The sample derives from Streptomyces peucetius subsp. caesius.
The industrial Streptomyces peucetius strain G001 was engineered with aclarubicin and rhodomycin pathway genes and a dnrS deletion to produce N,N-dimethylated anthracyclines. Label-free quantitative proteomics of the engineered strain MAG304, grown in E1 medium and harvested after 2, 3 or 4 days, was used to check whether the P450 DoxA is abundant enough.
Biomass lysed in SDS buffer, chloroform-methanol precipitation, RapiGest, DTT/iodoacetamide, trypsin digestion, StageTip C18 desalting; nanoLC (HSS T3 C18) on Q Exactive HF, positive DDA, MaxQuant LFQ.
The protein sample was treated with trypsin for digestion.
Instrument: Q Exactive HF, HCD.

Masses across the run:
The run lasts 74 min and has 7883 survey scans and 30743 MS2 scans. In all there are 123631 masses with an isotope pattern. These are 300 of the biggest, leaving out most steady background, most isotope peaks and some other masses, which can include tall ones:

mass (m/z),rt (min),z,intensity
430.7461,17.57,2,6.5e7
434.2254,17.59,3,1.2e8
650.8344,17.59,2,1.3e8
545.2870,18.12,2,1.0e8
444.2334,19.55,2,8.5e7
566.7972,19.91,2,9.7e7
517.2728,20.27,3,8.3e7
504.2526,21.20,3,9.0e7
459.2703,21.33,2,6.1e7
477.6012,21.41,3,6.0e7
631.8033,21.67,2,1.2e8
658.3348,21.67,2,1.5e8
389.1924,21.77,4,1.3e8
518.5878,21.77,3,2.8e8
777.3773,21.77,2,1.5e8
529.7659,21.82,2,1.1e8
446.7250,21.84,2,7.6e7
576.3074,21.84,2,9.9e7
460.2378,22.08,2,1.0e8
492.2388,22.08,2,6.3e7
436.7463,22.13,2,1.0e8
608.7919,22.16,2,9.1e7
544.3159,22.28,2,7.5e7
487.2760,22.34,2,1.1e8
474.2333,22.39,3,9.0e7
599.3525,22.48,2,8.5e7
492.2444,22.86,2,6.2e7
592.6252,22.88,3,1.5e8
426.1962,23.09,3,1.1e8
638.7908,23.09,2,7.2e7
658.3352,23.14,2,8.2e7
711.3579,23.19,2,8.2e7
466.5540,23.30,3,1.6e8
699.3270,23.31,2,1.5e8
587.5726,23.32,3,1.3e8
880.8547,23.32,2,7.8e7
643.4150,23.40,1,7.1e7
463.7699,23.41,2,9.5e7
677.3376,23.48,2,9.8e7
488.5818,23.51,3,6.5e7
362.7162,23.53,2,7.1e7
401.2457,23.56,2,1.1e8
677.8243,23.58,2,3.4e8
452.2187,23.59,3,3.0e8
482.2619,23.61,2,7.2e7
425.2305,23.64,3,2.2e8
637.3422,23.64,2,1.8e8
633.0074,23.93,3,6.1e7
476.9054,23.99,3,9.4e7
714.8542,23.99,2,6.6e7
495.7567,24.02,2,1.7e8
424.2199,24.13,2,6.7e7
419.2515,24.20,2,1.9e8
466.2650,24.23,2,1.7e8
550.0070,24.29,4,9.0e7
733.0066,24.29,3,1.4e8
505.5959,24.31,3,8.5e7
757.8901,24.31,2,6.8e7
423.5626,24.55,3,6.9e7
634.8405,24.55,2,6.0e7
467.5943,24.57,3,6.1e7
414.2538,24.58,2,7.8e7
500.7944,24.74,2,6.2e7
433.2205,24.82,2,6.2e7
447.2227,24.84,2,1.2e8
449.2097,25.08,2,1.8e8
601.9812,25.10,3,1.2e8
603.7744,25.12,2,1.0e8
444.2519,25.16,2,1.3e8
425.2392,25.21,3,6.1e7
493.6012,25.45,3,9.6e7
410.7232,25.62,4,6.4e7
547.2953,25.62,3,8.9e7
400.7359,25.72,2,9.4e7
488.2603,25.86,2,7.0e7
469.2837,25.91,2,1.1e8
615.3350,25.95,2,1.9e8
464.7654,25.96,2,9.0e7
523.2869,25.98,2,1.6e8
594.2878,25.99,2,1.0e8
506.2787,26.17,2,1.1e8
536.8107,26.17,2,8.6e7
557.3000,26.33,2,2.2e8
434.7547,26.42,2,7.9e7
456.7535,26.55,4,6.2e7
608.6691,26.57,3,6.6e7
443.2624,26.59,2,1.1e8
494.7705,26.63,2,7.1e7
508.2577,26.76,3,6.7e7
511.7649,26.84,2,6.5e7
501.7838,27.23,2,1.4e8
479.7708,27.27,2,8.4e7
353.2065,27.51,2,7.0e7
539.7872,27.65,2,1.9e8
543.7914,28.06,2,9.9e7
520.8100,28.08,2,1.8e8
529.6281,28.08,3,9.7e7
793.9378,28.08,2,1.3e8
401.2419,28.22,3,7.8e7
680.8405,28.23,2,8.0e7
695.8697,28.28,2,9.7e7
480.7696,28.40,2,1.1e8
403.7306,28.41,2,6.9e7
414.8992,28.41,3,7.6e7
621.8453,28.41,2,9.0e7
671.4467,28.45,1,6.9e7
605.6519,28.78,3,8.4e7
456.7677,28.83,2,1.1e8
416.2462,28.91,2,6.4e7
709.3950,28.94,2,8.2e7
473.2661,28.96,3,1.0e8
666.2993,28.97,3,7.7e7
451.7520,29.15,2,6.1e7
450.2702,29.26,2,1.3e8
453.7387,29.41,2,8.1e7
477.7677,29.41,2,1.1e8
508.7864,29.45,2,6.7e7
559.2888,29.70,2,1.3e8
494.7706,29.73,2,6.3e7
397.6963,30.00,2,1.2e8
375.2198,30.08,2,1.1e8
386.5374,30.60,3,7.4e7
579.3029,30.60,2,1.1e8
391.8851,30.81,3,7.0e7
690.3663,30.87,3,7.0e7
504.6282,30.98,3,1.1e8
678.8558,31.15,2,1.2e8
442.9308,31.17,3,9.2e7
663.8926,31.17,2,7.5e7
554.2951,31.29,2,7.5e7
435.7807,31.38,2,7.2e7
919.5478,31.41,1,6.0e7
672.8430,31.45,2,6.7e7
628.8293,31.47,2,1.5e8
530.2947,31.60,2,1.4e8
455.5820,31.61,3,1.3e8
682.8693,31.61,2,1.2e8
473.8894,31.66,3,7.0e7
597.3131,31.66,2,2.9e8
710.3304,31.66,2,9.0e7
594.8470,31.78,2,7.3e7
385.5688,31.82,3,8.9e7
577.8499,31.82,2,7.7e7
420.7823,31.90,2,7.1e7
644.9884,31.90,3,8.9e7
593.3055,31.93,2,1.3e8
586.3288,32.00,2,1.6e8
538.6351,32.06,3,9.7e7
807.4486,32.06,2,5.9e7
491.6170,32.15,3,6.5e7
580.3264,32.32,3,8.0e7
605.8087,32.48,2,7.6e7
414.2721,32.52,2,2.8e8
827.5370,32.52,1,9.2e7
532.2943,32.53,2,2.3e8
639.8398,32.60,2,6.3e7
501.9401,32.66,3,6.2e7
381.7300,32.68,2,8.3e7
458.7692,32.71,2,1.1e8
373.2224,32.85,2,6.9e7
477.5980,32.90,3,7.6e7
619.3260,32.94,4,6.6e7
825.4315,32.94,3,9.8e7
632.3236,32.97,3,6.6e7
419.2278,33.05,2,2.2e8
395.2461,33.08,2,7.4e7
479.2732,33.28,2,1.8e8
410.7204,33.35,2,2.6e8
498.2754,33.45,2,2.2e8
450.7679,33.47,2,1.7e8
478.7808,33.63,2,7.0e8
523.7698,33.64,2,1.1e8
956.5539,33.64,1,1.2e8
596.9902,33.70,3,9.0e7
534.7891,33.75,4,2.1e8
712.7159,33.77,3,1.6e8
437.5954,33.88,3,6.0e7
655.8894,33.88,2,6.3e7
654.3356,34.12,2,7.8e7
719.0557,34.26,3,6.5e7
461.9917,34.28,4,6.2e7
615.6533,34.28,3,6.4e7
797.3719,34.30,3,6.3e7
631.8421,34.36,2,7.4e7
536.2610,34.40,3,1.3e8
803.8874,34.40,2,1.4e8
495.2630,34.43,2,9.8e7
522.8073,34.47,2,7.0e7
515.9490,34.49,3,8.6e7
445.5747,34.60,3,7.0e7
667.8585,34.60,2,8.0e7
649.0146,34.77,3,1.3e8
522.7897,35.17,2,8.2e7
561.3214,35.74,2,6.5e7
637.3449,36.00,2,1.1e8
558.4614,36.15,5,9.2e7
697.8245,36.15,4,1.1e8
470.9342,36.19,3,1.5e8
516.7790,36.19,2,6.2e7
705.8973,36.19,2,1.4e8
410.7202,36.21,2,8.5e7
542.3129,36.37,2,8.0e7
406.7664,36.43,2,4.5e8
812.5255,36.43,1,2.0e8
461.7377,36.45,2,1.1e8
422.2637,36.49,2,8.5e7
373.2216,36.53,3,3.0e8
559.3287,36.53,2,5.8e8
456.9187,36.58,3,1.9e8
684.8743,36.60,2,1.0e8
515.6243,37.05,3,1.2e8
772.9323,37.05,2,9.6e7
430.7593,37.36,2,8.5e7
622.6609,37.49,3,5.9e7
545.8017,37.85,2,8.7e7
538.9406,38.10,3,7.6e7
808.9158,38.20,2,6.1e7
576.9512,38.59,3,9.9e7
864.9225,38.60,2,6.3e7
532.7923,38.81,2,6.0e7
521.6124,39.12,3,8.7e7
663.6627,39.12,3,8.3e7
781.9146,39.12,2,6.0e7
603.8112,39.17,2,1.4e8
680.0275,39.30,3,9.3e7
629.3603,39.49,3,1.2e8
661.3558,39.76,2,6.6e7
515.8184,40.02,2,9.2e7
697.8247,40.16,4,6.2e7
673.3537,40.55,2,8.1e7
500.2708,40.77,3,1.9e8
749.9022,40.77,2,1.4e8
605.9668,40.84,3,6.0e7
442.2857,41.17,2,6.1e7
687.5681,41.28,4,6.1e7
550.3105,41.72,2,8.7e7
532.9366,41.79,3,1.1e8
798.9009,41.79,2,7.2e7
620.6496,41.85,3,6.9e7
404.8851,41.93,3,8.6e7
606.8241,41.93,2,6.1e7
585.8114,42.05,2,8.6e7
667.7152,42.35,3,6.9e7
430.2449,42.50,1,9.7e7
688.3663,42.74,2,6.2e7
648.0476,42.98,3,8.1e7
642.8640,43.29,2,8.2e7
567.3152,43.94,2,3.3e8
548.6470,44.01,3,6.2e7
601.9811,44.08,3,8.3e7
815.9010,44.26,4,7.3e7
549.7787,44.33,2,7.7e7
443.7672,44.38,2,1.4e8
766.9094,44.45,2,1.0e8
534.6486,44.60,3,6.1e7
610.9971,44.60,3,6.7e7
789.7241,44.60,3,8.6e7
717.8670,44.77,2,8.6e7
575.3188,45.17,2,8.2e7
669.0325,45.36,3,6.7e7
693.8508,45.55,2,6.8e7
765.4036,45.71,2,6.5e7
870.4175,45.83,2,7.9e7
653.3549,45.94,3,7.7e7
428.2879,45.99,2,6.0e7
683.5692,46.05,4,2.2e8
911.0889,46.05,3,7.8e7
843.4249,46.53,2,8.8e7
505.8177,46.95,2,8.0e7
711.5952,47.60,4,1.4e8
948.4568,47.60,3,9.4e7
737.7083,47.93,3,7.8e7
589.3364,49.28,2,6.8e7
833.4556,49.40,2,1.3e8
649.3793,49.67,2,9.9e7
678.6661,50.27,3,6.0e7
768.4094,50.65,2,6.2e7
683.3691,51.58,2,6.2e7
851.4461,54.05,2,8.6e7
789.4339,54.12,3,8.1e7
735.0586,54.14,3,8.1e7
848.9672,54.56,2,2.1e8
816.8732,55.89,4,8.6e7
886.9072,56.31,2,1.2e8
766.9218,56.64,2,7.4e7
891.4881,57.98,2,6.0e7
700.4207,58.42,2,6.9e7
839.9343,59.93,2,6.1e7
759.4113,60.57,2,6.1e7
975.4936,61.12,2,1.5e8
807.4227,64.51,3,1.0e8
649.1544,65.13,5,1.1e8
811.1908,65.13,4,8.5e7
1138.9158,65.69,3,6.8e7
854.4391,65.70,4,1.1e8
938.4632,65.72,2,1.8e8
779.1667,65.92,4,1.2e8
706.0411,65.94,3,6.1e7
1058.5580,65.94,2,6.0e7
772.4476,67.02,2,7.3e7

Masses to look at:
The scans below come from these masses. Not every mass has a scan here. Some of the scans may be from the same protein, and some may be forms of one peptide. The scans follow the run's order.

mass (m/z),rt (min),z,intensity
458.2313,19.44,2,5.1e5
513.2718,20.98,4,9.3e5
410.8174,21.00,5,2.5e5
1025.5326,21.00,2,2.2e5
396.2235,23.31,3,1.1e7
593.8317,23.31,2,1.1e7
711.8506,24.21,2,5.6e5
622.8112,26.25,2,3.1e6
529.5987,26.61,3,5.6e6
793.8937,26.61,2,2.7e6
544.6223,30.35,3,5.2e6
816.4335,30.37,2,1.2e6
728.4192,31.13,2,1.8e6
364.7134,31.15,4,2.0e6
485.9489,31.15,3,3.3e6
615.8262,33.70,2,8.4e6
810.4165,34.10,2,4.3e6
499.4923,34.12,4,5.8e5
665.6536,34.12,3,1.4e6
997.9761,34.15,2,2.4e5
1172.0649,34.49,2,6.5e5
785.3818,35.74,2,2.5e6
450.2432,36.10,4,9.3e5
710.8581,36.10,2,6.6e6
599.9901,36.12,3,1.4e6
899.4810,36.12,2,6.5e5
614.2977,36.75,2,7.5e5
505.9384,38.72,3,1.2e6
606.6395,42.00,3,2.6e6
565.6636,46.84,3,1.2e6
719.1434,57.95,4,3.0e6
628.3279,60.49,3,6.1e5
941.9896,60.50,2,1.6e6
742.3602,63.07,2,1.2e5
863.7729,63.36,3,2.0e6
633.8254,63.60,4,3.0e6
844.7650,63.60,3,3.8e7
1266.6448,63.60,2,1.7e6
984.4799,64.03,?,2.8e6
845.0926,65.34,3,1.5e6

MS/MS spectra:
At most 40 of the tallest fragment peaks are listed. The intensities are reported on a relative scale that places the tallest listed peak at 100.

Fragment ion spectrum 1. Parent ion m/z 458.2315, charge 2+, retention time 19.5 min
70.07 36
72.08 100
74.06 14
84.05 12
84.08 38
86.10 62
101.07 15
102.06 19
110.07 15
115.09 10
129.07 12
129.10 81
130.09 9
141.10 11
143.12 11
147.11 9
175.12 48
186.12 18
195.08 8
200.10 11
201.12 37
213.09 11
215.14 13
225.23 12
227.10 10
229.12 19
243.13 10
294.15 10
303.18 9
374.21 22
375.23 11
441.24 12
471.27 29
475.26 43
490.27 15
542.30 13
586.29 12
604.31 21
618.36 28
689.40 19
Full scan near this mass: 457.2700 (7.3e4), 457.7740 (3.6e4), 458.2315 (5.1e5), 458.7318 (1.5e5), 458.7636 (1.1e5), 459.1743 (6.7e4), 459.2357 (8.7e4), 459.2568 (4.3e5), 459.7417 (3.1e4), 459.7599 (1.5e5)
Best candidate: (pyro)-QTVETAQR, 99%
Peaks accounted for: 72.08 is imm V, 74.06 is imm T, 84.05 is a1, 101.07 is imm Q, 102.06 is imm E, 175.12 is y1, 195.08 is b2-18, 213.09 is b2, 294.15 is b3-18, 303.18 is y2, 374.21 is y3, 475.26 is y4, 586.29 is y5-18, 604.31 is y5

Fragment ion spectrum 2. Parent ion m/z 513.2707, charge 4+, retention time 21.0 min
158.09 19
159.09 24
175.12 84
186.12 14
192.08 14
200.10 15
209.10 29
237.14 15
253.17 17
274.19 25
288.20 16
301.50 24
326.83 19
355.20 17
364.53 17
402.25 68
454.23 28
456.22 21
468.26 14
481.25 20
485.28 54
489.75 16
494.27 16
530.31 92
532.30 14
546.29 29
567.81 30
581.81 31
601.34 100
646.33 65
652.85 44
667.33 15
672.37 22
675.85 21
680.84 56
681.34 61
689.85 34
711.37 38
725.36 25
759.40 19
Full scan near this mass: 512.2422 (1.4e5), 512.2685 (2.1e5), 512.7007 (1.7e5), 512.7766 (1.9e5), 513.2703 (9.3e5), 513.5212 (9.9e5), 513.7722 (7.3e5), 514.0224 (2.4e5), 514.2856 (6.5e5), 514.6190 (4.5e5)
Best candidate: RAAEQHRELAESAAQQVR, 99%
Peaks accounted for: 158.09 is y1-17, 175.12 is y1, 200.10 is int AQ, 274.19 is y2, 326.83 is b8^3, 364.53 is b9^3, 402.25 is y3, 489.75 is b8^2, 530.31 is y4, 546.29 is b9^2, 581.81 is b10^2, 601.34 is y5, 646.33 is b11^2, 680.84 is b12-18^2, 681.34 is b12-17^2, 689.85 is b12^2, 725.36 is b13^2, 759.40 is y7

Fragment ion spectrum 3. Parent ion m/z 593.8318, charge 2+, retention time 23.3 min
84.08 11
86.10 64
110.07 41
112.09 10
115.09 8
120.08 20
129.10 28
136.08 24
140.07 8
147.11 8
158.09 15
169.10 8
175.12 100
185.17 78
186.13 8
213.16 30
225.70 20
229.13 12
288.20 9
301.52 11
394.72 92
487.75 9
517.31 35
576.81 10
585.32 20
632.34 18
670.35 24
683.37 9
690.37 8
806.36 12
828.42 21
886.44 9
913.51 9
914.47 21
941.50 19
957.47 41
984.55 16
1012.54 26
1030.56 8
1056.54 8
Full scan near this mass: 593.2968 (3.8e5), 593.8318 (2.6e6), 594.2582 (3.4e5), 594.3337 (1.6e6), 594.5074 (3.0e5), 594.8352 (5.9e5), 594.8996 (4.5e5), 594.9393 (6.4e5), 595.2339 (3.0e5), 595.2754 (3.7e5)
Best candidate: LVADRDSALAR, 99%
Peaks accounted for: 86.10 is imm L/I, 112.09 is imm R-17, 158.09 is y1-17, 175.12 is y1, 185.17 is a2, 213.16 is b2, 229.13 is y2-17, 394.72 is y7^2, 487.75 is y9^2, 517.31 is y5, 585.32 is parent-17^2, 632.34 is y6, 670.35 is b6, 828.42 is b8, 886.44 is y8-17, 913.51 is a9, 941.50 is b9, 957.47 is y9-17, 984.55 is a10, 1012.54 is b10, 1056.54 is y10-17

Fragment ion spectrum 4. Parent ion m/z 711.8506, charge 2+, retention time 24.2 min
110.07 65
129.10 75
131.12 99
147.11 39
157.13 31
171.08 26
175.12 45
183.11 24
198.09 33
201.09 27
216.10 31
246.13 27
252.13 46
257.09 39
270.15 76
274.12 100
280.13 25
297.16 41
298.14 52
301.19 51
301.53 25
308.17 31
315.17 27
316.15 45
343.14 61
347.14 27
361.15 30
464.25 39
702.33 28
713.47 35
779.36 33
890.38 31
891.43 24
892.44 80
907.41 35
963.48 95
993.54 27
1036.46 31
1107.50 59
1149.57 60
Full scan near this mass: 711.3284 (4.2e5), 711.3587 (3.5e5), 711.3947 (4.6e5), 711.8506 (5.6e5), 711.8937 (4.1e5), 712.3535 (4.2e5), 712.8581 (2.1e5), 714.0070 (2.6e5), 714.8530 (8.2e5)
Best candidate: LC(cam)SVAGSTSAQN(deam)VK, 70% / LC(cam)SVAGSTSAQ(deam)NVK, 15% / another sequence or form, 15%
Positional isomers that this scan does not fully resolve.
Fragments explained for the first candidate: 129.10 is y1-18, 147.11 is y1, 198.09 is int AGS-18, 216.10 is int AGS, 246.13 is a2, 274.12 is b2, 315.17 is int SVAG, 343.14 is b3-18, 347.14 is int C(cam)SV, 361.15 is b3, 892.44 is y9, 963.48 is y10, 1149.57 is y12

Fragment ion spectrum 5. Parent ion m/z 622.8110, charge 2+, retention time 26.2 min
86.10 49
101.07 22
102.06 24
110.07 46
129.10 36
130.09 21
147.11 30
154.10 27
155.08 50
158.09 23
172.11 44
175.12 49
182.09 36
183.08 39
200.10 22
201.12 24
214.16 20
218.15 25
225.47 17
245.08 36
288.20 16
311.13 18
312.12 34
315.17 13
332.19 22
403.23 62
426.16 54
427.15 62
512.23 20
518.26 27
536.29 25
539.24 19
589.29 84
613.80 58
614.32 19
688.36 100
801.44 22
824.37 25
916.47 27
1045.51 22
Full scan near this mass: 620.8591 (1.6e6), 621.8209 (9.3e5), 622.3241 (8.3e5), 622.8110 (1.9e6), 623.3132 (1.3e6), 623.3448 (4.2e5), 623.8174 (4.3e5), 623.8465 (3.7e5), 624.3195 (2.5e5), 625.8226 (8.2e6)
Best candidate: QAEDIVADANAK, 99%
Peaks accounted for: 86.10 is imm L/I, 101.07 is a1, 102.06 is imm E, 129.10 is y1-18, 130.09 is y1-17, 147.11 is y1, 172.11 is a2, 182.09 is b2-18, 183.08 is b2-17, 200.10 is b2, 201.12 is y2-17, 218.15 is y2, 245.08 is int ED, 311.13 is b3-18, 312.12 is b3-17, 315.17 is y3-17, 332.19 is y3, 403.23 is y4, 426.16 is b4-18, 427.15 is b4-17, 518.26 is y5, 539.24 is b5-18, 589.29 is y6, 613.80 is parent-18^2, 688.36 is y7, 801.44 is y8, 824.37 is b8-18, 916.47 is y9, 1045.51 is y10

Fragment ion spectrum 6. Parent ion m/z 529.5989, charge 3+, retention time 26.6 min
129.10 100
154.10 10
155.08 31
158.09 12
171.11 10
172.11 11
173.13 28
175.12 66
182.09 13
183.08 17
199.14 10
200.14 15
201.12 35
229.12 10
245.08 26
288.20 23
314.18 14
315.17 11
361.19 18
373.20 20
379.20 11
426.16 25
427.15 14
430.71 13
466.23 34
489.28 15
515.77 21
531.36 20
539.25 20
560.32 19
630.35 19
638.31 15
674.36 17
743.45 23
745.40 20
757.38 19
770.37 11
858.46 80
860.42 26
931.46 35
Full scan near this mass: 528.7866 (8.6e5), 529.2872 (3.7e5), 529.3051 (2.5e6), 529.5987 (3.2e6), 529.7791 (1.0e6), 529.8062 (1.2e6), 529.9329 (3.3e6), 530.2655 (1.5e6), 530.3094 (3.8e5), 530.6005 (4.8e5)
Against scan 5, this peptide measures about 342.17 Da heavier. Shifted by that mass: scan 5's y1 to 489.28 (y4 here), y2 to 560.32 (y5 here), y3 to 674.36 (y6 here), y4 to 745.40 (y7 here), y5 to 860.42 (y8 here).
Best candidate: QAEDIVADANAKADR, 99%
Peaks accounted for: 158.09 is y1-17, 171.11 is int VA, 172.11 is a2, 175.12 is y1, 182.09 is b2-18, 183.08 is b2-17, 200.14 is int AK, 201.12 is int DI-28, 229.12 is int DI, 245.08 is int ED, 314.18 is int NAK, 315.17 is int KAD, 361.19 is y3, 373.20 is y7^2, 426.16 is b4-18, 427.15 is b4-17, 430.71 is y8^2, 466.23 is y9^2, 489.28 is y4, 515.77 is y10^2, 539.25 is b5-18, 560.32 is y5, 638.31 is b6-18, 674.36 is y6, 745.40 is y7, 860.42 is y8, 931.46 is y9

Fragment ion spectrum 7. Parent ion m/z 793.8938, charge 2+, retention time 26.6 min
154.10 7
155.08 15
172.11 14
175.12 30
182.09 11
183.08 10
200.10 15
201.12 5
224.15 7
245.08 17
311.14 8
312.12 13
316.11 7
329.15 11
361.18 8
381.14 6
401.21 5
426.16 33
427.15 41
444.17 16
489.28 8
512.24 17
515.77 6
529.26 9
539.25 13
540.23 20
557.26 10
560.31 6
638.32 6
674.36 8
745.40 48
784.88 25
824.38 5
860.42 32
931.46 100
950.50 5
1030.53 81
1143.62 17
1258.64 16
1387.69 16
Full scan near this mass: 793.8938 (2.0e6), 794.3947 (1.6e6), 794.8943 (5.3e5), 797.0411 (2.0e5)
Same neutral mass as scan 6, in a different charge state and at about the same time. Shared peaks include scan 6's y3, y4, y5, y6, y7, y8, y9 and y10^2.
Best candidate: QAEDIVADANAKADR, 99%
Peaks accounted for: 172.11 is a2, 175.12 is y1, 182.09 is b2-18, 183.08 is b2-17, 200.10 is b2, 245.08 is int ED, 311.14 is b3-18, 312.12 is b3-17, 316.11 is int AED, 329.15 is b3, 361.18 is y3, 426.16 is b4-18, 427.15 is b4-17, 444.17 is b4, 489.28 is y4, 515.77 is y10^2, 529.26 is a5, 539.25 is b5-18, 540.23 is b5-17, 557.26 is b5, 560.31 is y5, 638.32 is b6-18, 674.36 is y6, 745.40 is y7, 784.88 is parent-18^2, 824.38 is b8-18, 860.42 is y8, 931.46 is y9, 1030.53 is y10, 1143.62 is y11, 1258.64 is y12, 1387.69 is y13

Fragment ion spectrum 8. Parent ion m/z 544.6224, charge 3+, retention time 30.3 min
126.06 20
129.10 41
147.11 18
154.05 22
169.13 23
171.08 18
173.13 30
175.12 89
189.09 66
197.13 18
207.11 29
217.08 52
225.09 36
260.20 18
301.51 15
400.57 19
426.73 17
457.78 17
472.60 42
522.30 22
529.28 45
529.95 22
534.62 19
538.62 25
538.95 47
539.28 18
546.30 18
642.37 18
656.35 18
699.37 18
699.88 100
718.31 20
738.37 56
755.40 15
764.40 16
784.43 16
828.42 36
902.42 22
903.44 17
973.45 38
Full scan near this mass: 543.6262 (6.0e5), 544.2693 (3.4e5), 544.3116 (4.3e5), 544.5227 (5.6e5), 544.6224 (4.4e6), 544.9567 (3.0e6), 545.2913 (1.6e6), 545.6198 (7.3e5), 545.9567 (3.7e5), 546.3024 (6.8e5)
Best candidate: SESERELAALTNRR, 99%
Peaks accounted for: 175.12 is y1, 189.09 is a2, 217.08 is b2, 457.78 is y8^2, 472.60 is y12^3, 522.30 is y9^2, 529.28 is y4-17, 538.62 is parent-18^3, 538.95 is parent-17^3, 546.30 is y4, 642.37 is y5-17, 656.35 is y11-17^2, 699.37 is y12-18^2, 699.88 is y12-17^2, 718.31 is b6, 764.40 is y13-17^2, 784.43 is y7-17, 902.42 is b8, 973.45 is b9

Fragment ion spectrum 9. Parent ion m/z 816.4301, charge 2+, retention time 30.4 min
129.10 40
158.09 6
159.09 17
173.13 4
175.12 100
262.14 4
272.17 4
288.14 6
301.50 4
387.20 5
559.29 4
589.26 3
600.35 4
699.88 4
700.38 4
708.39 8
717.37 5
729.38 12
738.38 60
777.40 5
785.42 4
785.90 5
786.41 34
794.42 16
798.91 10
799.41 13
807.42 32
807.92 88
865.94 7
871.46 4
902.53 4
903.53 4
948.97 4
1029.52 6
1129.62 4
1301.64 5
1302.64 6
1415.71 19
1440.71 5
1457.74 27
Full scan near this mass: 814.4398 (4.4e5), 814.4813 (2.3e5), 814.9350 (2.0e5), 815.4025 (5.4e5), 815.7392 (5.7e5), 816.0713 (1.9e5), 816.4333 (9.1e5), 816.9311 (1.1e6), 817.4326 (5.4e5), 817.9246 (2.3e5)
Best candidate: SESERELAALTNRR, 90%
Peaks accounted for: 158.09 is y1-17, 175.12 is y1, 589.26 is b5, 600.35 is y10^2, 699.88 is y12-17^2, 700.38 is y12-17^2+i, 708.39 is y12^2, 729.38 is b13^2, 807.42 is parent-18^2, 807.92 is parent-17^2, 1301.64 is b12, 1302.64 is b12+i, 1440.71 is b13-17, 1457.74 is b13

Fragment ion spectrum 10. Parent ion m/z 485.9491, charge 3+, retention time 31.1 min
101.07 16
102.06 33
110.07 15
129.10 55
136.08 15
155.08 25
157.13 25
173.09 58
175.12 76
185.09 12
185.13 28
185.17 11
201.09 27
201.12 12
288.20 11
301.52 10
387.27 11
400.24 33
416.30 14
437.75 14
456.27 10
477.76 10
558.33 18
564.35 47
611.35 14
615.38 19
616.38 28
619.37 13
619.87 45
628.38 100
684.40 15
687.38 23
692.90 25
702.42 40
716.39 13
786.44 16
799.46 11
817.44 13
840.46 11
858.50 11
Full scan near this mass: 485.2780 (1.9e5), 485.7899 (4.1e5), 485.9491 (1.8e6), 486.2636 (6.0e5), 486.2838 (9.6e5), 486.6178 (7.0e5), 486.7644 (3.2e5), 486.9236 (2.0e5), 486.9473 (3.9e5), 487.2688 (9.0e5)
Best candidate: AEQLRLEAEKLR, 99%
Peaks accounted for: 101.07 is imm Q, 102.06 is imm E, 173.09 is a2, 175.12 is y1, 201.09 is b2, 288.20 is y2, 416.30 is y3, 564.35 is y9^2, 616.38 is y5, 619.37 is y10-18^2, 619.87 is y10-17^2, 628.38 is y10^2, 692.90 is y11^2, 840.46 is b7, 858.50 is y7

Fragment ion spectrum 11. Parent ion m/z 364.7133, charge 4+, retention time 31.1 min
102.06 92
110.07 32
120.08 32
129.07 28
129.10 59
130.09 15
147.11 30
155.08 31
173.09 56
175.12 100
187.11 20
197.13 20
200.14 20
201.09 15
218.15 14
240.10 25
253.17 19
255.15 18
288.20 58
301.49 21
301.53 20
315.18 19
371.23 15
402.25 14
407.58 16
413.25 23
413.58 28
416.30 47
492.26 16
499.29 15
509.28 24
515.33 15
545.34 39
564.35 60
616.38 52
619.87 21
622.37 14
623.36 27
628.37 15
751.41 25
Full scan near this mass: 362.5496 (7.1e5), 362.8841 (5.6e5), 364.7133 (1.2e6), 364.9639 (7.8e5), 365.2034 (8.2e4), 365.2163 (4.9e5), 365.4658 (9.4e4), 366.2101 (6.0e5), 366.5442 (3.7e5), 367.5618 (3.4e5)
Same neutral mass as scan 10, in a different charge state and at about the same time. The peaks in common include that scan's b2, y1, y2, y3, y5, y9^2 and y10^2.
Best candidate: AEQLRLEAEKLR, 99%
Peaks accounted for: 102.06 is imm E, 173.09 is a2, 175.12 is y1, 200.14 is y3-17^2, 201.09 is b2, 288.20 is y2, 371.23 is int EKL, 416.30 is y3, 499.29 is y8-17^2, 545.34 is y4, 564.35 is y9^2, 616.38 is y5, 619.87 is y10-17^2, 628.37 is y10^2

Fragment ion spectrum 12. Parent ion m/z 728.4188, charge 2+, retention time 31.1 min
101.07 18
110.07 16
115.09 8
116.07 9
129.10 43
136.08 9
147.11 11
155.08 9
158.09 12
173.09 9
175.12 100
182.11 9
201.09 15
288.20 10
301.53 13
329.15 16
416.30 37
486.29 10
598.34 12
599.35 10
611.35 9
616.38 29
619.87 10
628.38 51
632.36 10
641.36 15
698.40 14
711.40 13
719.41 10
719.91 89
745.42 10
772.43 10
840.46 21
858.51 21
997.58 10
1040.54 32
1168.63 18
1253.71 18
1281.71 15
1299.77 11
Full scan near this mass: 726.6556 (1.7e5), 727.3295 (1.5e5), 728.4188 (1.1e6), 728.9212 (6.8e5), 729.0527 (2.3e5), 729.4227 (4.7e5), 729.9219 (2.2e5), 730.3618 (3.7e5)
Same neutral mass as scan 11, in a different charge state and at about the same time. Shared peaks include that scan's b2, y1, y2, y3, y5 and y10^2.
Best candidate: AEQLRLEAEKLR, 99%
Peaks accounted for: 101.07 is imm Q, 158.09 is y1-17, 173.09 is a2, 175.12 is y1, 201.09 is b2, 288.20 is y2, 329.15 is b3, 416.30 is y3, 598.34 is b5, 599.35 is y5-17, 616.38 is y5, 619.87 is y10-17^2, 628.38 is y10^2, 632.36 is b11-18^2, 641.36 is b11^2, 719.41 is parent-18^2, 719.91 is parent-17^2, 745.42 is y6, 840.46 is b7, 858.51 is y7, 997.58 is y8-17, 1040.54 is b9, 1168.63 is b10, 1281.71 is b11

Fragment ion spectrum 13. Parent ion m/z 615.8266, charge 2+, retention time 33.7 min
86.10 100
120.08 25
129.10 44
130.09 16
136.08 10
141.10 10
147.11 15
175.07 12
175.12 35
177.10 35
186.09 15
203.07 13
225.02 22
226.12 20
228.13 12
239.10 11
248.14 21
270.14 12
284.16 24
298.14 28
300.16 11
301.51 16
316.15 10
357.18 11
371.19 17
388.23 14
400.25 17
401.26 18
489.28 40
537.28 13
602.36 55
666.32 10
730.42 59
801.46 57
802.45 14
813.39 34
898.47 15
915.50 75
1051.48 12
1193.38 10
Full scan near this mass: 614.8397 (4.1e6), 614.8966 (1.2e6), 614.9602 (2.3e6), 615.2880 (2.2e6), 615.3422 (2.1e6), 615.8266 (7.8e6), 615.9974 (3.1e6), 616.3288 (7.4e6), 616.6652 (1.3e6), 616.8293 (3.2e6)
Best candidate: DSINAQLTNVR, 99%
Peaks accounted for: 86.10 is imm L/I, 175.07 is a2, 175.12 is y1, 186.09 is int NA, 203.07 is b2, 228.13 is int IN, 298.14 is b3-18, 316.15 is b3, 388.23 is y3, 489.28 is y4, 602.36 is y5, 730.42 is y6, 801.46 is y7, 898.47 is y8-17, 915.50 is y8

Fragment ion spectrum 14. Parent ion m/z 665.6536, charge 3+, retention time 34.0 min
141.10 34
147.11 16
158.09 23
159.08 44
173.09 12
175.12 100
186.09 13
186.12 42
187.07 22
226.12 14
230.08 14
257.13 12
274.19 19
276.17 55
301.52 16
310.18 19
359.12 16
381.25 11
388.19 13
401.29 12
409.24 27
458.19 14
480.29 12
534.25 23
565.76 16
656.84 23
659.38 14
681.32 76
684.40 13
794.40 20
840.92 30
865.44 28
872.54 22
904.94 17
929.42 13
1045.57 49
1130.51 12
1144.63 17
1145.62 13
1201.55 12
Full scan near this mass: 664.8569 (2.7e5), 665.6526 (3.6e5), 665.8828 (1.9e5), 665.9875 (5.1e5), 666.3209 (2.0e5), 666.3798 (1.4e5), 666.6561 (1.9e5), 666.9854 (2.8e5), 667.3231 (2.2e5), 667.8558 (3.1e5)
Best candidate: DAQSKREEADALFEETR, 99%
Peaks accounted for: 158.09 is y1-17, 159.08 is a2, 175.12 is y1, 187.07 is b2, 276.17 is y2, 388.19 is y3-17, 534.25 is y4, 565.76 is b10^2, 681.32 is y5, 794.40 is y6, 840.92 is y14^2, 865.44 is y7, 904.94 is y15^2, 1130.51 is b10, 1201.55 is b11

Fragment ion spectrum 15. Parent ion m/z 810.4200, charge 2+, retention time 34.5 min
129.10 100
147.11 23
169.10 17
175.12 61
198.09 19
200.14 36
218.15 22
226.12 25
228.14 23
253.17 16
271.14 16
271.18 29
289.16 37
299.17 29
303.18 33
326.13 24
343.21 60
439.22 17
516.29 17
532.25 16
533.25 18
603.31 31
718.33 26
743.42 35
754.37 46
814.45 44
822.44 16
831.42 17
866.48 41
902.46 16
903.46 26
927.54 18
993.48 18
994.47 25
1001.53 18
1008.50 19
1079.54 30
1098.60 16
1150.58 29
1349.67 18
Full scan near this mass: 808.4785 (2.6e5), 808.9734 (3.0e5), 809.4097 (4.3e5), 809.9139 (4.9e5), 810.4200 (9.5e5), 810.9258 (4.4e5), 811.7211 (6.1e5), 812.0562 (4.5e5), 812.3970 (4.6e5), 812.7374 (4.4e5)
Best candidate: AKAAQAAADFETNLAK, 90%
Peaks accounted for: 129.10 is y1-18, 147.11 is y1, 200.14 is b2, 218.15 is y2, 253.17 is b3-18, 271.14 is int AAQ, 271.18 is b3, 299.17 is int NLA, 822.44 is y7, 1008.50 is y9, 1079.54 is y10, 1150.58 is y11, 1349.67 is y13

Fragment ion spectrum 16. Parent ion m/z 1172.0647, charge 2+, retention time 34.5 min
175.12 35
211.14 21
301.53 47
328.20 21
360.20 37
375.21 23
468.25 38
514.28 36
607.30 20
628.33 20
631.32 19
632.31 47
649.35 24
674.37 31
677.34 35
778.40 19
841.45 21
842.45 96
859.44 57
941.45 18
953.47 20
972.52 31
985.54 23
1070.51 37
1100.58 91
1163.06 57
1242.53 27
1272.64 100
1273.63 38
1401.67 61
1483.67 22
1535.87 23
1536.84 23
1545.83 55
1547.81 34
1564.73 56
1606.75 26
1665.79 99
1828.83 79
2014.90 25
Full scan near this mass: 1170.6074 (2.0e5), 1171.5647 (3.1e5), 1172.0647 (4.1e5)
Best candidate: no peptide assigned

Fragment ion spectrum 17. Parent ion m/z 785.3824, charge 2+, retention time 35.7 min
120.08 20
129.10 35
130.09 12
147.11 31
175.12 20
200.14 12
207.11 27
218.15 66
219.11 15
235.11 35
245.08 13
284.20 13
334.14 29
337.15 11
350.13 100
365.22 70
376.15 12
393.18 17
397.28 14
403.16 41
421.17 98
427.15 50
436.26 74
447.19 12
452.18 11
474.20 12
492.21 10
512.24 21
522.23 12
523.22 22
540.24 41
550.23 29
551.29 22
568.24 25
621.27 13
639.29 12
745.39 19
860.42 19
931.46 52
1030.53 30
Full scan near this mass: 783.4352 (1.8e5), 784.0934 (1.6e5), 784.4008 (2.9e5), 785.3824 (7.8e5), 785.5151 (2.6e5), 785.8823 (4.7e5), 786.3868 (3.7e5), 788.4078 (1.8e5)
Compared with scan 7, this peptide measures about 17.02 Da lighter. Recurring here: that scan's y1, y7, y8, y9 and y10. Shifted by that mass: that scan's b4 to 427.15.
Best candidate: (pyro)-QAEDIVADANAKADR, 90%
Peaks accounted for: 175.12 is y1, 284.20 is int IVA, 427.15 is b4, 745.39 is y7, 860.42 is y8, 931.46 is y9, 1030.53 is y10

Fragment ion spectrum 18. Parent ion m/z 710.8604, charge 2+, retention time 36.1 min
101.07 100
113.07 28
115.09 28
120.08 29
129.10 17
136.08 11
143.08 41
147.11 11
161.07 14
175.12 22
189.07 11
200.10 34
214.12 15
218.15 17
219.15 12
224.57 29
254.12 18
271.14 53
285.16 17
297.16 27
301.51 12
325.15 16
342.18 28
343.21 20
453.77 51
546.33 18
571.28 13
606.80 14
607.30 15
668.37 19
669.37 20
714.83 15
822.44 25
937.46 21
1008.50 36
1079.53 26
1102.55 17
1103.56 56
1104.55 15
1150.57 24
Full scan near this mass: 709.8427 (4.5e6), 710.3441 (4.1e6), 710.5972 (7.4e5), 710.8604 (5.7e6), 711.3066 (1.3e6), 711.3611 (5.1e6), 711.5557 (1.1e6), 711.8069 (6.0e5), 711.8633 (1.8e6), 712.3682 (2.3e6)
Against scan 15, the neutral mass is about 199.12 Da lighter. The peaks in common include that scan's y1, y2, y7, y9, y10 and y11.
Best candidate: AAQAAADFETNLAK, 99%
Peaks accounted for: 101.07 is imm Q, 115.09 is a2, 120.08 is imm F, 129.10 is y1-18, 143.08 is b2, 147.11 is y1, 214.12 is int AAA, 218.15 is y2, 254.12 is b3-17, 271.14 is b3, 325.15 is b4-17, 342.18 is b4, 546.33 is y5, 822.44 is y7, 937.46 is y8, 1008.50 is y9, 1079.53 is y10, 1150.57 is y11

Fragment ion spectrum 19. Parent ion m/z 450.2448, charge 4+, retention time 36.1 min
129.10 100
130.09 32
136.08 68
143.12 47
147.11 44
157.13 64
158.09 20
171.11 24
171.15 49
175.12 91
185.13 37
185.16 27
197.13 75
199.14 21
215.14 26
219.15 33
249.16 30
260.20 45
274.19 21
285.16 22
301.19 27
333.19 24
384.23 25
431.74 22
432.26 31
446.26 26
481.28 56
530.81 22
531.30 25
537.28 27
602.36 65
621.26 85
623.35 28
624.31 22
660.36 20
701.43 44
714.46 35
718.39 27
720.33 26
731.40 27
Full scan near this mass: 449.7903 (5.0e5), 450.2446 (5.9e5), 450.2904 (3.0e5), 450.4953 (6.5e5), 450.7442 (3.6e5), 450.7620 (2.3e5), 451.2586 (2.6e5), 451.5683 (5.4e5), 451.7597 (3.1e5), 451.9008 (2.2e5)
Best candidate: EISHGDVVVIRYEGPK, 90%
Peaks accounted for: 129.10 is y1-18, 130.09 is y1-17, 136.08 is imm Y, 147.11 is y1, 215.14 is a2, 301.19 is y3, 431.74 is y7^2, 481.28 is y8^2, 530.81 is y9^2, 621.26 is b6-18, 720.33 is b7-18

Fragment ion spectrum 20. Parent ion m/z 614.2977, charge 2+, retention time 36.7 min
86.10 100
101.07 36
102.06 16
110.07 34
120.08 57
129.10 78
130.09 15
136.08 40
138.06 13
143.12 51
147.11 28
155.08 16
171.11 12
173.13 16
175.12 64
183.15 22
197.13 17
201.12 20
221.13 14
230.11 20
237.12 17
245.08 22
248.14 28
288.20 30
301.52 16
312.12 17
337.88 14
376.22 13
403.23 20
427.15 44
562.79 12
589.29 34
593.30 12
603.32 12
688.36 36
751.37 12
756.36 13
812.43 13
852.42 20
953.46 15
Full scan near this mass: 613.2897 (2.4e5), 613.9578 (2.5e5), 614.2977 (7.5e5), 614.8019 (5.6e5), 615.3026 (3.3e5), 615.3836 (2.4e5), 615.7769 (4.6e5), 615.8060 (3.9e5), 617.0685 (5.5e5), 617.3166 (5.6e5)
Compared with scan 5, the neutral mass is about 17.03 Da lighter. Recurring here: that scan's y1, y4, y6 and y7.
Best candidate: (pyro)-QAEDIVADANAK, 99%
Peaks accounted for: 86.10 is imm L/I, 101.07 is imm Q, 102.06 is imm E, 129.10 is y1-18, 130.09 is y1-17, 147.11 is y1, 155.08 is a2, 201.12 is y2-17, 312.12 is b3, 403.23 is y4, 427.15 is b4, 589.29 is y6, 688.36 is y7

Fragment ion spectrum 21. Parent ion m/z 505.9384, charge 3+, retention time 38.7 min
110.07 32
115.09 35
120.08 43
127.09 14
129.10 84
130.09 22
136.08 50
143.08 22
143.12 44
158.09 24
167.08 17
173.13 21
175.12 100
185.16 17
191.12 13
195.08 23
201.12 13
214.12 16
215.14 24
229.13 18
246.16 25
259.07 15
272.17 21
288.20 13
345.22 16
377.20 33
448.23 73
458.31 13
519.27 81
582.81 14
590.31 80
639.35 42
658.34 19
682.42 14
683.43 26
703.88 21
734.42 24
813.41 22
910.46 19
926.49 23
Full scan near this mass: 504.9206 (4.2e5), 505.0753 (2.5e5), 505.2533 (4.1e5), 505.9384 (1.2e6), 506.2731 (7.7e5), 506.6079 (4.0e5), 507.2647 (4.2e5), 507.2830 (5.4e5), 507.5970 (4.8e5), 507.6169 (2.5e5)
Best candidate: IKGENVDGLAAAMAR, 98%
Peaks accounted for: 158.09 is y1-17, 175.12 is y1, 214.12 is int AAA, 229.13 is y2-17, 246.16 is y2, 377.20 is y3, 448.23 is y4, 519.27 is y5, 590.31 is y6, 813.41 is b8, 926.49 is b9

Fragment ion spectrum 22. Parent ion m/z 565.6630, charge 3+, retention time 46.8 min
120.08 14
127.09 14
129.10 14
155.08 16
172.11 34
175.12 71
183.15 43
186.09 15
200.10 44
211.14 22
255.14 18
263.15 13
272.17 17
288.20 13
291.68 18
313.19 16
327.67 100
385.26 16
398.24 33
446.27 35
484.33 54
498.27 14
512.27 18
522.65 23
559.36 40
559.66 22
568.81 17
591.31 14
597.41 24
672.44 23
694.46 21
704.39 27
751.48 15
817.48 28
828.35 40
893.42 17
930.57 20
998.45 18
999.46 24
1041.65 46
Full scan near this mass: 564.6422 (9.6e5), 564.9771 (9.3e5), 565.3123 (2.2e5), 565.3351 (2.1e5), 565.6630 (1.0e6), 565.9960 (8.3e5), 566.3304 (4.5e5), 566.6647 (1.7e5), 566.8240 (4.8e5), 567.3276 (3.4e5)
Best candidate: ERRPDAAGGILLSALR, 90%
Peaks accounted for: 175.12 is y1, 186.09 is int AGG, 200.10 is int AAG, 288.20 is y2, 327.67 is b5^2, 446.27 is y4, 512.27 is b10^2, 522.65 is y15^3, 559.36 is y5, 559.66 is parent-18^3, 568.81 is b11^2, 672.44 is y6, 704.39 is b14^2, 893.42 is b9-17, 1041.65 is y11

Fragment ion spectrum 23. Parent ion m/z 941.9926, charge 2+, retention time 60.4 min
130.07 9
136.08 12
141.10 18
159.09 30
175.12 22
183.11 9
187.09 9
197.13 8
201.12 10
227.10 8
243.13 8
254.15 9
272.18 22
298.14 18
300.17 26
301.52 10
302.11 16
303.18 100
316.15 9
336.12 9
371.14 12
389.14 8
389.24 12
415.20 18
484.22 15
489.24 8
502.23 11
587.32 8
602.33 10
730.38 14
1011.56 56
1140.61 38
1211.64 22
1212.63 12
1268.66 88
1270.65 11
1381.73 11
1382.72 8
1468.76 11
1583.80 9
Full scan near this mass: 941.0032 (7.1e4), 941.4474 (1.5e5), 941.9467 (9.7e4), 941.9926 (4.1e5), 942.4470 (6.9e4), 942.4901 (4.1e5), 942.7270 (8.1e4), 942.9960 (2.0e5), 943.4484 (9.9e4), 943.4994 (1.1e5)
Best candidate: LWDSLGAEAPLGALADQR, 99%
Peaks accounted for: 159.09 is imm W, 175.12 is y1, 183.11 is int SL-18, 201.12 is int SL, 272.18 is a2, 298.14 is int EAP, 300.17 is b2, 302.11 is int WD, 303.18 is y2, 316.15 is int DSL, 371.14 is int WDS-18, 389.14 is int WDS, 415.20 is b3, 484.22 is b4-18, 489.24 is y4, 502.23 is b4, 602.33 is y5, 730.38 is y7, 1011.56 is y10, 1140.61 is y11, 1211.64 is y12, 1268.66 is y13, 1381.73 is y14, 1468.76 is y15, 1583.80 is y16

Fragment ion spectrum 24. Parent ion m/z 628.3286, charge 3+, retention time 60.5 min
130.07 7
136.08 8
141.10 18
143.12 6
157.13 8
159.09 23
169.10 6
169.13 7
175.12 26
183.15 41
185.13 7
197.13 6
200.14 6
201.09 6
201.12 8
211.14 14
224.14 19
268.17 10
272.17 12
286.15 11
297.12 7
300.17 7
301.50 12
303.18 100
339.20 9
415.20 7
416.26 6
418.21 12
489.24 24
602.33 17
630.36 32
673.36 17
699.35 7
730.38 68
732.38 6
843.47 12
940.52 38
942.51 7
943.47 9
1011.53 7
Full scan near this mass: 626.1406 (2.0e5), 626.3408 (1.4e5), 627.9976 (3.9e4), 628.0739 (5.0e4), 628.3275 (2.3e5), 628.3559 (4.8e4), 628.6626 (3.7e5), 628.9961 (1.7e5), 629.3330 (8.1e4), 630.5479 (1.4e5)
Same neutral mass as scan 23, in a different charge state and at about the same time. Recurring here: scan 23's b2, b3, y1, y2, y4, y5 and y7.
Best candidate: LWDSLGAEAPLGALADQR, 99%
Peaks accounted for: 141.10 is int AP-28, 157.13 is int AL-28, 159.09 is imm W, 169.10 is int AP, 175.12 is y1, 183.15 is int PL-28, 185.13 is int AL, 201.09 is int AE, 201.12 is int SL, 211.14 is int PL, 268.17 is int PLG, 272.17 is a2, 286.15 is y2-17, 300.17 is b2, 303.18 is y2, 339.20 is int APLG, 415.20 is b3, 418.21 is y3, 489.24 is y4, 602.33 is y5, 673.36 is y6, 730.38 is y7, 843.47 is y8, 940.52 is y9

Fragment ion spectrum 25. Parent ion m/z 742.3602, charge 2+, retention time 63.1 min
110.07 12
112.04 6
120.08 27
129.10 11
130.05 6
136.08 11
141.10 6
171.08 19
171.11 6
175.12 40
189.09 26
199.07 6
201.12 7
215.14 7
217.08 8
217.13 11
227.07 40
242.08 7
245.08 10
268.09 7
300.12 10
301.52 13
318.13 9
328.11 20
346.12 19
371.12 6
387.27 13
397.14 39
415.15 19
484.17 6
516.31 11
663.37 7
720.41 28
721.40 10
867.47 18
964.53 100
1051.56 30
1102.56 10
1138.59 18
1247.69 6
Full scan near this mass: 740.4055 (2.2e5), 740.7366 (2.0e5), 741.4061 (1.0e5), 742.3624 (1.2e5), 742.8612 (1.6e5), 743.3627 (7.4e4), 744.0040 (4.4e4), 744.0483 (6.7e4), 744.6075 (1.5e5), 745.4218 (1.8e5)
Best candidate: (ac)-SDTSSPFGFELVR, 99%
Peaks accounted for: 120.08 is imm F, 130.05 is b1, 171.08 is int TS-18, 175.12 is y1, 189.09 is int TS, 217.08 is a2, 227.07 is b2-18, 245.08 is b2, 318.13 is a3, 328.11 is b3-18, 346.12 is b3, 387.27 is y3, 415.15 is b4-18, 516.31 is y4, 663.37 is y5, 720.41 is y6, 867.47 is y7, 964.53 is y8, 1051.56 is y9, 1138.59 is y10

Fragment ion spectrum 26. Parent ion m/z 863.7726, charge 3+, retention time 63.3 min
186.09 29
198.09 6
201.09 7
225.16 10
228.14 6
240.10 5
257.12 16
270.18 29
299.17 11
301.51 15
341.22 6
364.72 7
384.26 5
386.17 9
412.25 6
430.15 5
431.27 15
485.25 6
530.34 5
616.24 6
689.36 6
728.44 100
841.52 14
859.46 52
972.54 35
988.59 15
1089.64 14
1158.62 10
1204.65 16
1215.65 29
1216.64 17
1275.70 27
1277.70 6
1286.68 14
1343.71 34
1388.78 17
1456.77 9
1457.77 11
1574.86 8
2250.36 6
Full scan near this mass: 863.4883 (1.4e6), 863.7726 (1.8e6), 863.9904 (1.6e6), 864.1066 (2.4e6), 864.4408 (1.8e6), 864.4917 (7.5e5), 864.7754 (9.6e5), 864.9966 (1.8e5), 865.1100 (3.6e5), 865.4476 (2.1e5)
Best candidate: NAAETVNDEAWLADTFIPTVAK(cam)R, 70% / another sequence or form, 30%
Peaks accounted for: 186.09 is b2, 201.09 is int AE, 240.10 is b3-17, 257.12 is b3, 364.72 is y6^2, 386.17 is b4, 430.15 is int NDEA, 431.27 is y3, 530.34 is y4, 728.44 is y6, 841.52 is y7, 988.59 is y8, 1089.64 is y9, 1204.65 is y10, 1275.70 is y11, 1388.78 is y12, 1574.86 is y13

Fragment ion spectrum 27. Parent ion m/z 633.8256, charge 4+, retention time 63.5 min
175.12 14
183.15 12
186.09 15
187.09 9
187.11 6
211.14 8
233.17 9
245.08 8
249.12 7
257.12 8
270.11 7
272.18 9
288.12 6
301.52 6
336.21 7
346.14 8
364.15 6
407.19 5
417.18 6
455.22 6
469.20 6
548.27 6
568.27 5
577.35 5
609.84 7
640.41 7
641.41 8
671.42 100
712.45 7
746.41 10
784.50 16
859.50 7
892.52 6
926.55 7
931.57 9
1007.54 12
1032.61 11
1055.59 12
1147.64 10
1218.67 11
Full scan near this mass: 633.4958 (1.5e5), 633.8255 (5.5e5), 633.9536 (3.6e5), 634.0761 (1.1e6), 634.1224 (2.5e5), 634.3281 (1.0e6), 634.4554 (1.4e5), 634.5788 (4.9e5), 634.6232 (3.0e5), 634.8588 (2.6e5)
Best candidate: NAAETVNDEAWLADTFIPTVAKR, 90%
Peaks accounted for: 175.12 is y1, 183.15 is int IP-28, 186.09 is b2, 211.14 is int IP, 245.08 is int DE, 249.12 is int TF, 257.12 is b3, 270.11 is int ADT-18, 288.12 is int ADT, 336.21 is y6^2, 346.14 is int DTF-18, 364.15 is int DTF, 469.20 is b5-18, 568.27 is b6-18, 609.84 is y11^2, 671.42 is y6, 784.50 is y7, 931.57 is y8, 1032.61 is y9, 1147.64 is y10, 1218.67 is y11

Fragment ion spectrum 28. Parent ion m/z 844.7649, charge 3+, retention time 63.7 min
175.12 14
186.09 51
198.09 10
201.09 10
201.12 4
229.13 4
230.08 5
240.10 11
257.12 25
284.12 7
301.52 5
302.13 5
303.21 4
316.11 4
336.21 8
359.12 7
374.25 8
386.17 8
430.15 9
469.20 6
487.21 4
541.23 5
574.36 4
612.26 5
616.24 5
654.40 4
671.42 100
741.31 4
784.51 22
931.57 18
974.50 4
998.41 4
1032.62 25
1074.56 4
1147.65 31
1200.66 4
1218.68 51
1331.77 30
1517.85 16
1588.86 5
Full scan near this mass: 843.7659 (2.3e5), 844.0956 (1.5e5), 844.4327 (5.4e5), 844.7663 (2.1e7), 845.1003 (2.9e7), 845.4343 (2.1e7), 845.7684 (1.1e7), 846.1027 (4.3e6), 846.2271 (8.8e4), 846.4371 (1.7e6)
The same neutral mass as scan 27, in a different charge state and at about the same time. The peaks in common include that scan's y1, y6, y6^2, y7, y8, y9, y10 and y11.
Best candidate: NAAETVNDEAWLADTFIPTVAKR, 99%
Peaks accounted for: 175.12 is y1, 186.09 is b2, 201.09 is int AE, 201.12 is int TV, 229.13 is a3, 230.08 is int ND, 240.10 is b3-17, 257.12 is b3, 284.12 is int AET-18, 302.13 is int AET, 303.21 is y2, 316.11 is int DEA, 336.21 is y6^2, 359.12 is int NDE, 374.25 is y3, 386.17 is b4, 469.20 is b5-18, 487.21 is b5, 574.36 is y5, 654.40 is y6-17, 671.42 is y6, 784.51 is y7, 931.57 is y8, 998.41 is b10-17, 1032.62 is y9, 1147.65 is y10, 1218.68 is y11, 1331.77 is y12, 1517.85 is y13

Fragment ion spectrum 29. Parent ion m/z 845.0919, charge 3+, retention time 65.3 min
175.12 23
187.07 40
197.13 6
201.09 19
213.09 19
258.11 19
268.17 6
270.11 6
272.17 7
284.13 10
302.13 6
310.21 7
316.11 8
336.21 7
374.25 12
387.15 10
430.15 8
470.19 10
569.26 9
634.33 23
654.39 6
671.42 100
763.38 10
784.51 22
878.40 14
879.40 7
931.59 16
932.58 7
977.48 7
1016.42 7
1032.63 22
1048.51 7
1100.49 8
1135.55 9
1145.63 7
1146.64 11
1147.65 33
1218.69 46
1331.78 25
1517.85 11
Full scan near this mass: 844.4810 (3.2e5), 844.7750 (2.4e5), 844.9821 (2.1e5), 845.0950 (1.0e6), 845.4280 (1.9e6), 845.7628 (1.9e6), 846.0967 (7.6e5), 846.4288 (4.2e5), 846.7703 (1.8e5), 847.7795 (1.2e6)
Relative to scan 27, the neutral mass is about 0.98 Da heavier. Recurring here: scan 27's y1, y6, y6^2, y7, y9, y10 and y11. Shifted by that mass: that scan's b2 to 187.07, b3 to 258.11.
Best candidate: N(deam)AAETVNDEAWLADTFIPTVAKR, 98%
Peaks accounted for: 175.12 is y1, 187.07 is b2, 201.09 is int AE, 258.11 is b3, 284.13 is int AET-18, 302.13 is int AET, 316.11 is int DEA, 336.21 is y6^2, 374.25 is y3, 387.15 is b4, 470.19 is b5-18, 569.26 is b6-18, 654.39 is y6-17, 671.42 is y6, 784.51 is y7, 1016.42 is b10, 1032.63 is y9, 1147.65 is y10, 1218.69 is y11, 1331.78 is y12, 1517.85 is y13

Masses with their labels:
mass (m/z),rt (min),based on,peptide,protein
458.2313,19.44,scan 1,(pyro)-QTVETAQR,Cellulose-binding protein (A0ABY6IFF8)
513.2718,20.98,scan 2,RAAEQHRELAESAAQQVR,Cellulose-binding protein (A0ABY6IFF8)
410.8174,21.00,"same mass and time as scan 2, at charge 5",RAAEQHRELAESAAQQVR,Cellulose-binding protein (A0ABY6IFF8)
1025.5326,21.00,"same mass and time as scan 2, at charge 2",RAAEQHRELAESAAQQVR,Cellulose-binding protein (A0ABY6IFF8)
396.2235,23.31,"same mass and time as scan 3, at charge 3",LVADRDSALAR,Cellulose-binding protein (A0ABY6IFF8)
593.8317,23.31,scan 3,LVADRDSALAR,Cellulose-binding protein (A0ABY6IFF8)
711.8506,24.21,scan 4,LC(cam)SVAGSTSAQN(deam)VK (site uncertain),-
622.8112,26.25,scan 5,QAEDIVADANAK,Cellulose-binding protein (A0ABY6IFF8)
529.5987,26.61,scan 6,QAEDIVADANAKADR,Cellulose-binding protein (A0ABY6IFF8)
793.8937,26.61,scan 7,QAEDIVADANAKADR,Cellulose-binding protein (A0ABY6IFF8)
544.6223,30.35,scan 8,SESERELAALTNRR,Cellulose-binding protein (A0ABY6IFF8)
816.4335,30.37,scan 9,SESERELAALTNRR,Cellulose-binding protein (A0ABY6IFF8)
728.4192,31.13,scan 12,AEQLRLEAEKLR,Cellulose-binding protein (A0ABY6IFF8)
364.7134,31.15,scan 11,AEQLRLEAEKLR,Cellulose-binding protein (A0ABY6IFF8)
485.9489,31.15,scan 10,AEQLRLEAEKLR,Cellulose-binding protein (A0ABY6IFF8)
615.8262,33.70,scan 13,DSINAQLTNVR,Cellulose-binding protein (A0ABY6IFF8)
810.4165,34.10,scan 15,AKAAQAAADFETNLAK,Cellulose-binding protein (A0ABY6IFF8)
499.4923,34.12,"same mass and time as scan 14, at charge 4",DAQSKREEADALFEETR,Cellulose-binding protein (A0ABY6IFF8)
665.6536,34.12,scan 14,DAQSKREEADALFEETR,Cellulose-binding protein (A0ABY6IFF8)
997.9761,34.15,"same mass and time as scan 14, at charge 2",DAQSKREEADALFEETR,Cellulose-binding protein (A0ABY6IFF8)
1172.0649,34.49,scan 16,unlabelled,-
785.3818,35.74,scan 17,(pyro)-QAEDIVADANAKADR,Cellulose-binding protein (A0ABY6IFF8)
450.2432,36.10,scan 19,EISHGDVVVIRYEGPK,-
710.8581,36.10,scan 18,AAQAAADFETNLAK,Cellulose-binding protein (A0ABY6IFF8)
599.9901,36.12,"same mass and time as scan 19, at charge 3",EISHGDVVVIRYEGPK,-
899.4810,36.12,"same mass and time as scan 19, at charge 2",EISHGDVVVIRYEGPK,-
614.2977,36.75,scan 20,(pyro)-QAEDIVADANAK,Cellulose-binding protein (A0ABY6IFF8)
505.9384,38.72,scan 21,IKGENVDGLAAAMAR,-
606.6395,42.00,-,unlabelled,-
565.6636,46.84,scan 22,ERRPDAAGGILLSALR,-
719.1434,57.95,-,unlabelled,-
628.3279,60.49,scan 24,LWDSLGAEAPLGALADQR,-
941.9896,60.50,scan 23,LWDSLGAEAPLGALADQR,-
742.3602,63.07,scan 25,(ac)-SDTSSPFGFELVR,Cellulose-binding protein (A0ABY6IFF8)
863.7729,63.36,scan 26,NAAETVNDEAWLADTFIPTVAK(cam)R (uncertain),-
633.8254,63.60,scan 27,NAAETVNDEAWLADTFIPTVAKR,-
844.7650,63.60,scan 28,NAAETVNDEAWLADTFIPTVAKR,-
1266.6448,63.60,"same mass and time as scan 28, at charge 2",NAAETVNDEAWLADTFIPTVAKR,-
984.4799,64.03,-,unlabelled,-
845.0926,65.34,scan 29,N(deam)AAETVNDEAWLADTFIPTVAKR,-

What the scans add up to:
- Scans 1, 2, 3, 5, 6, 7, 8, 9, 10, 11, 12, 13, 14, 15, 17, 18, 20 and 25: 12 peptides of Cellulose-binding protein (OGH68_25175, A0ABY6IFF8). These scans cover residues 2-14, 29-39, 95-112, 151-183, 210-221, 230-252 and 255-279 of its 312 residues.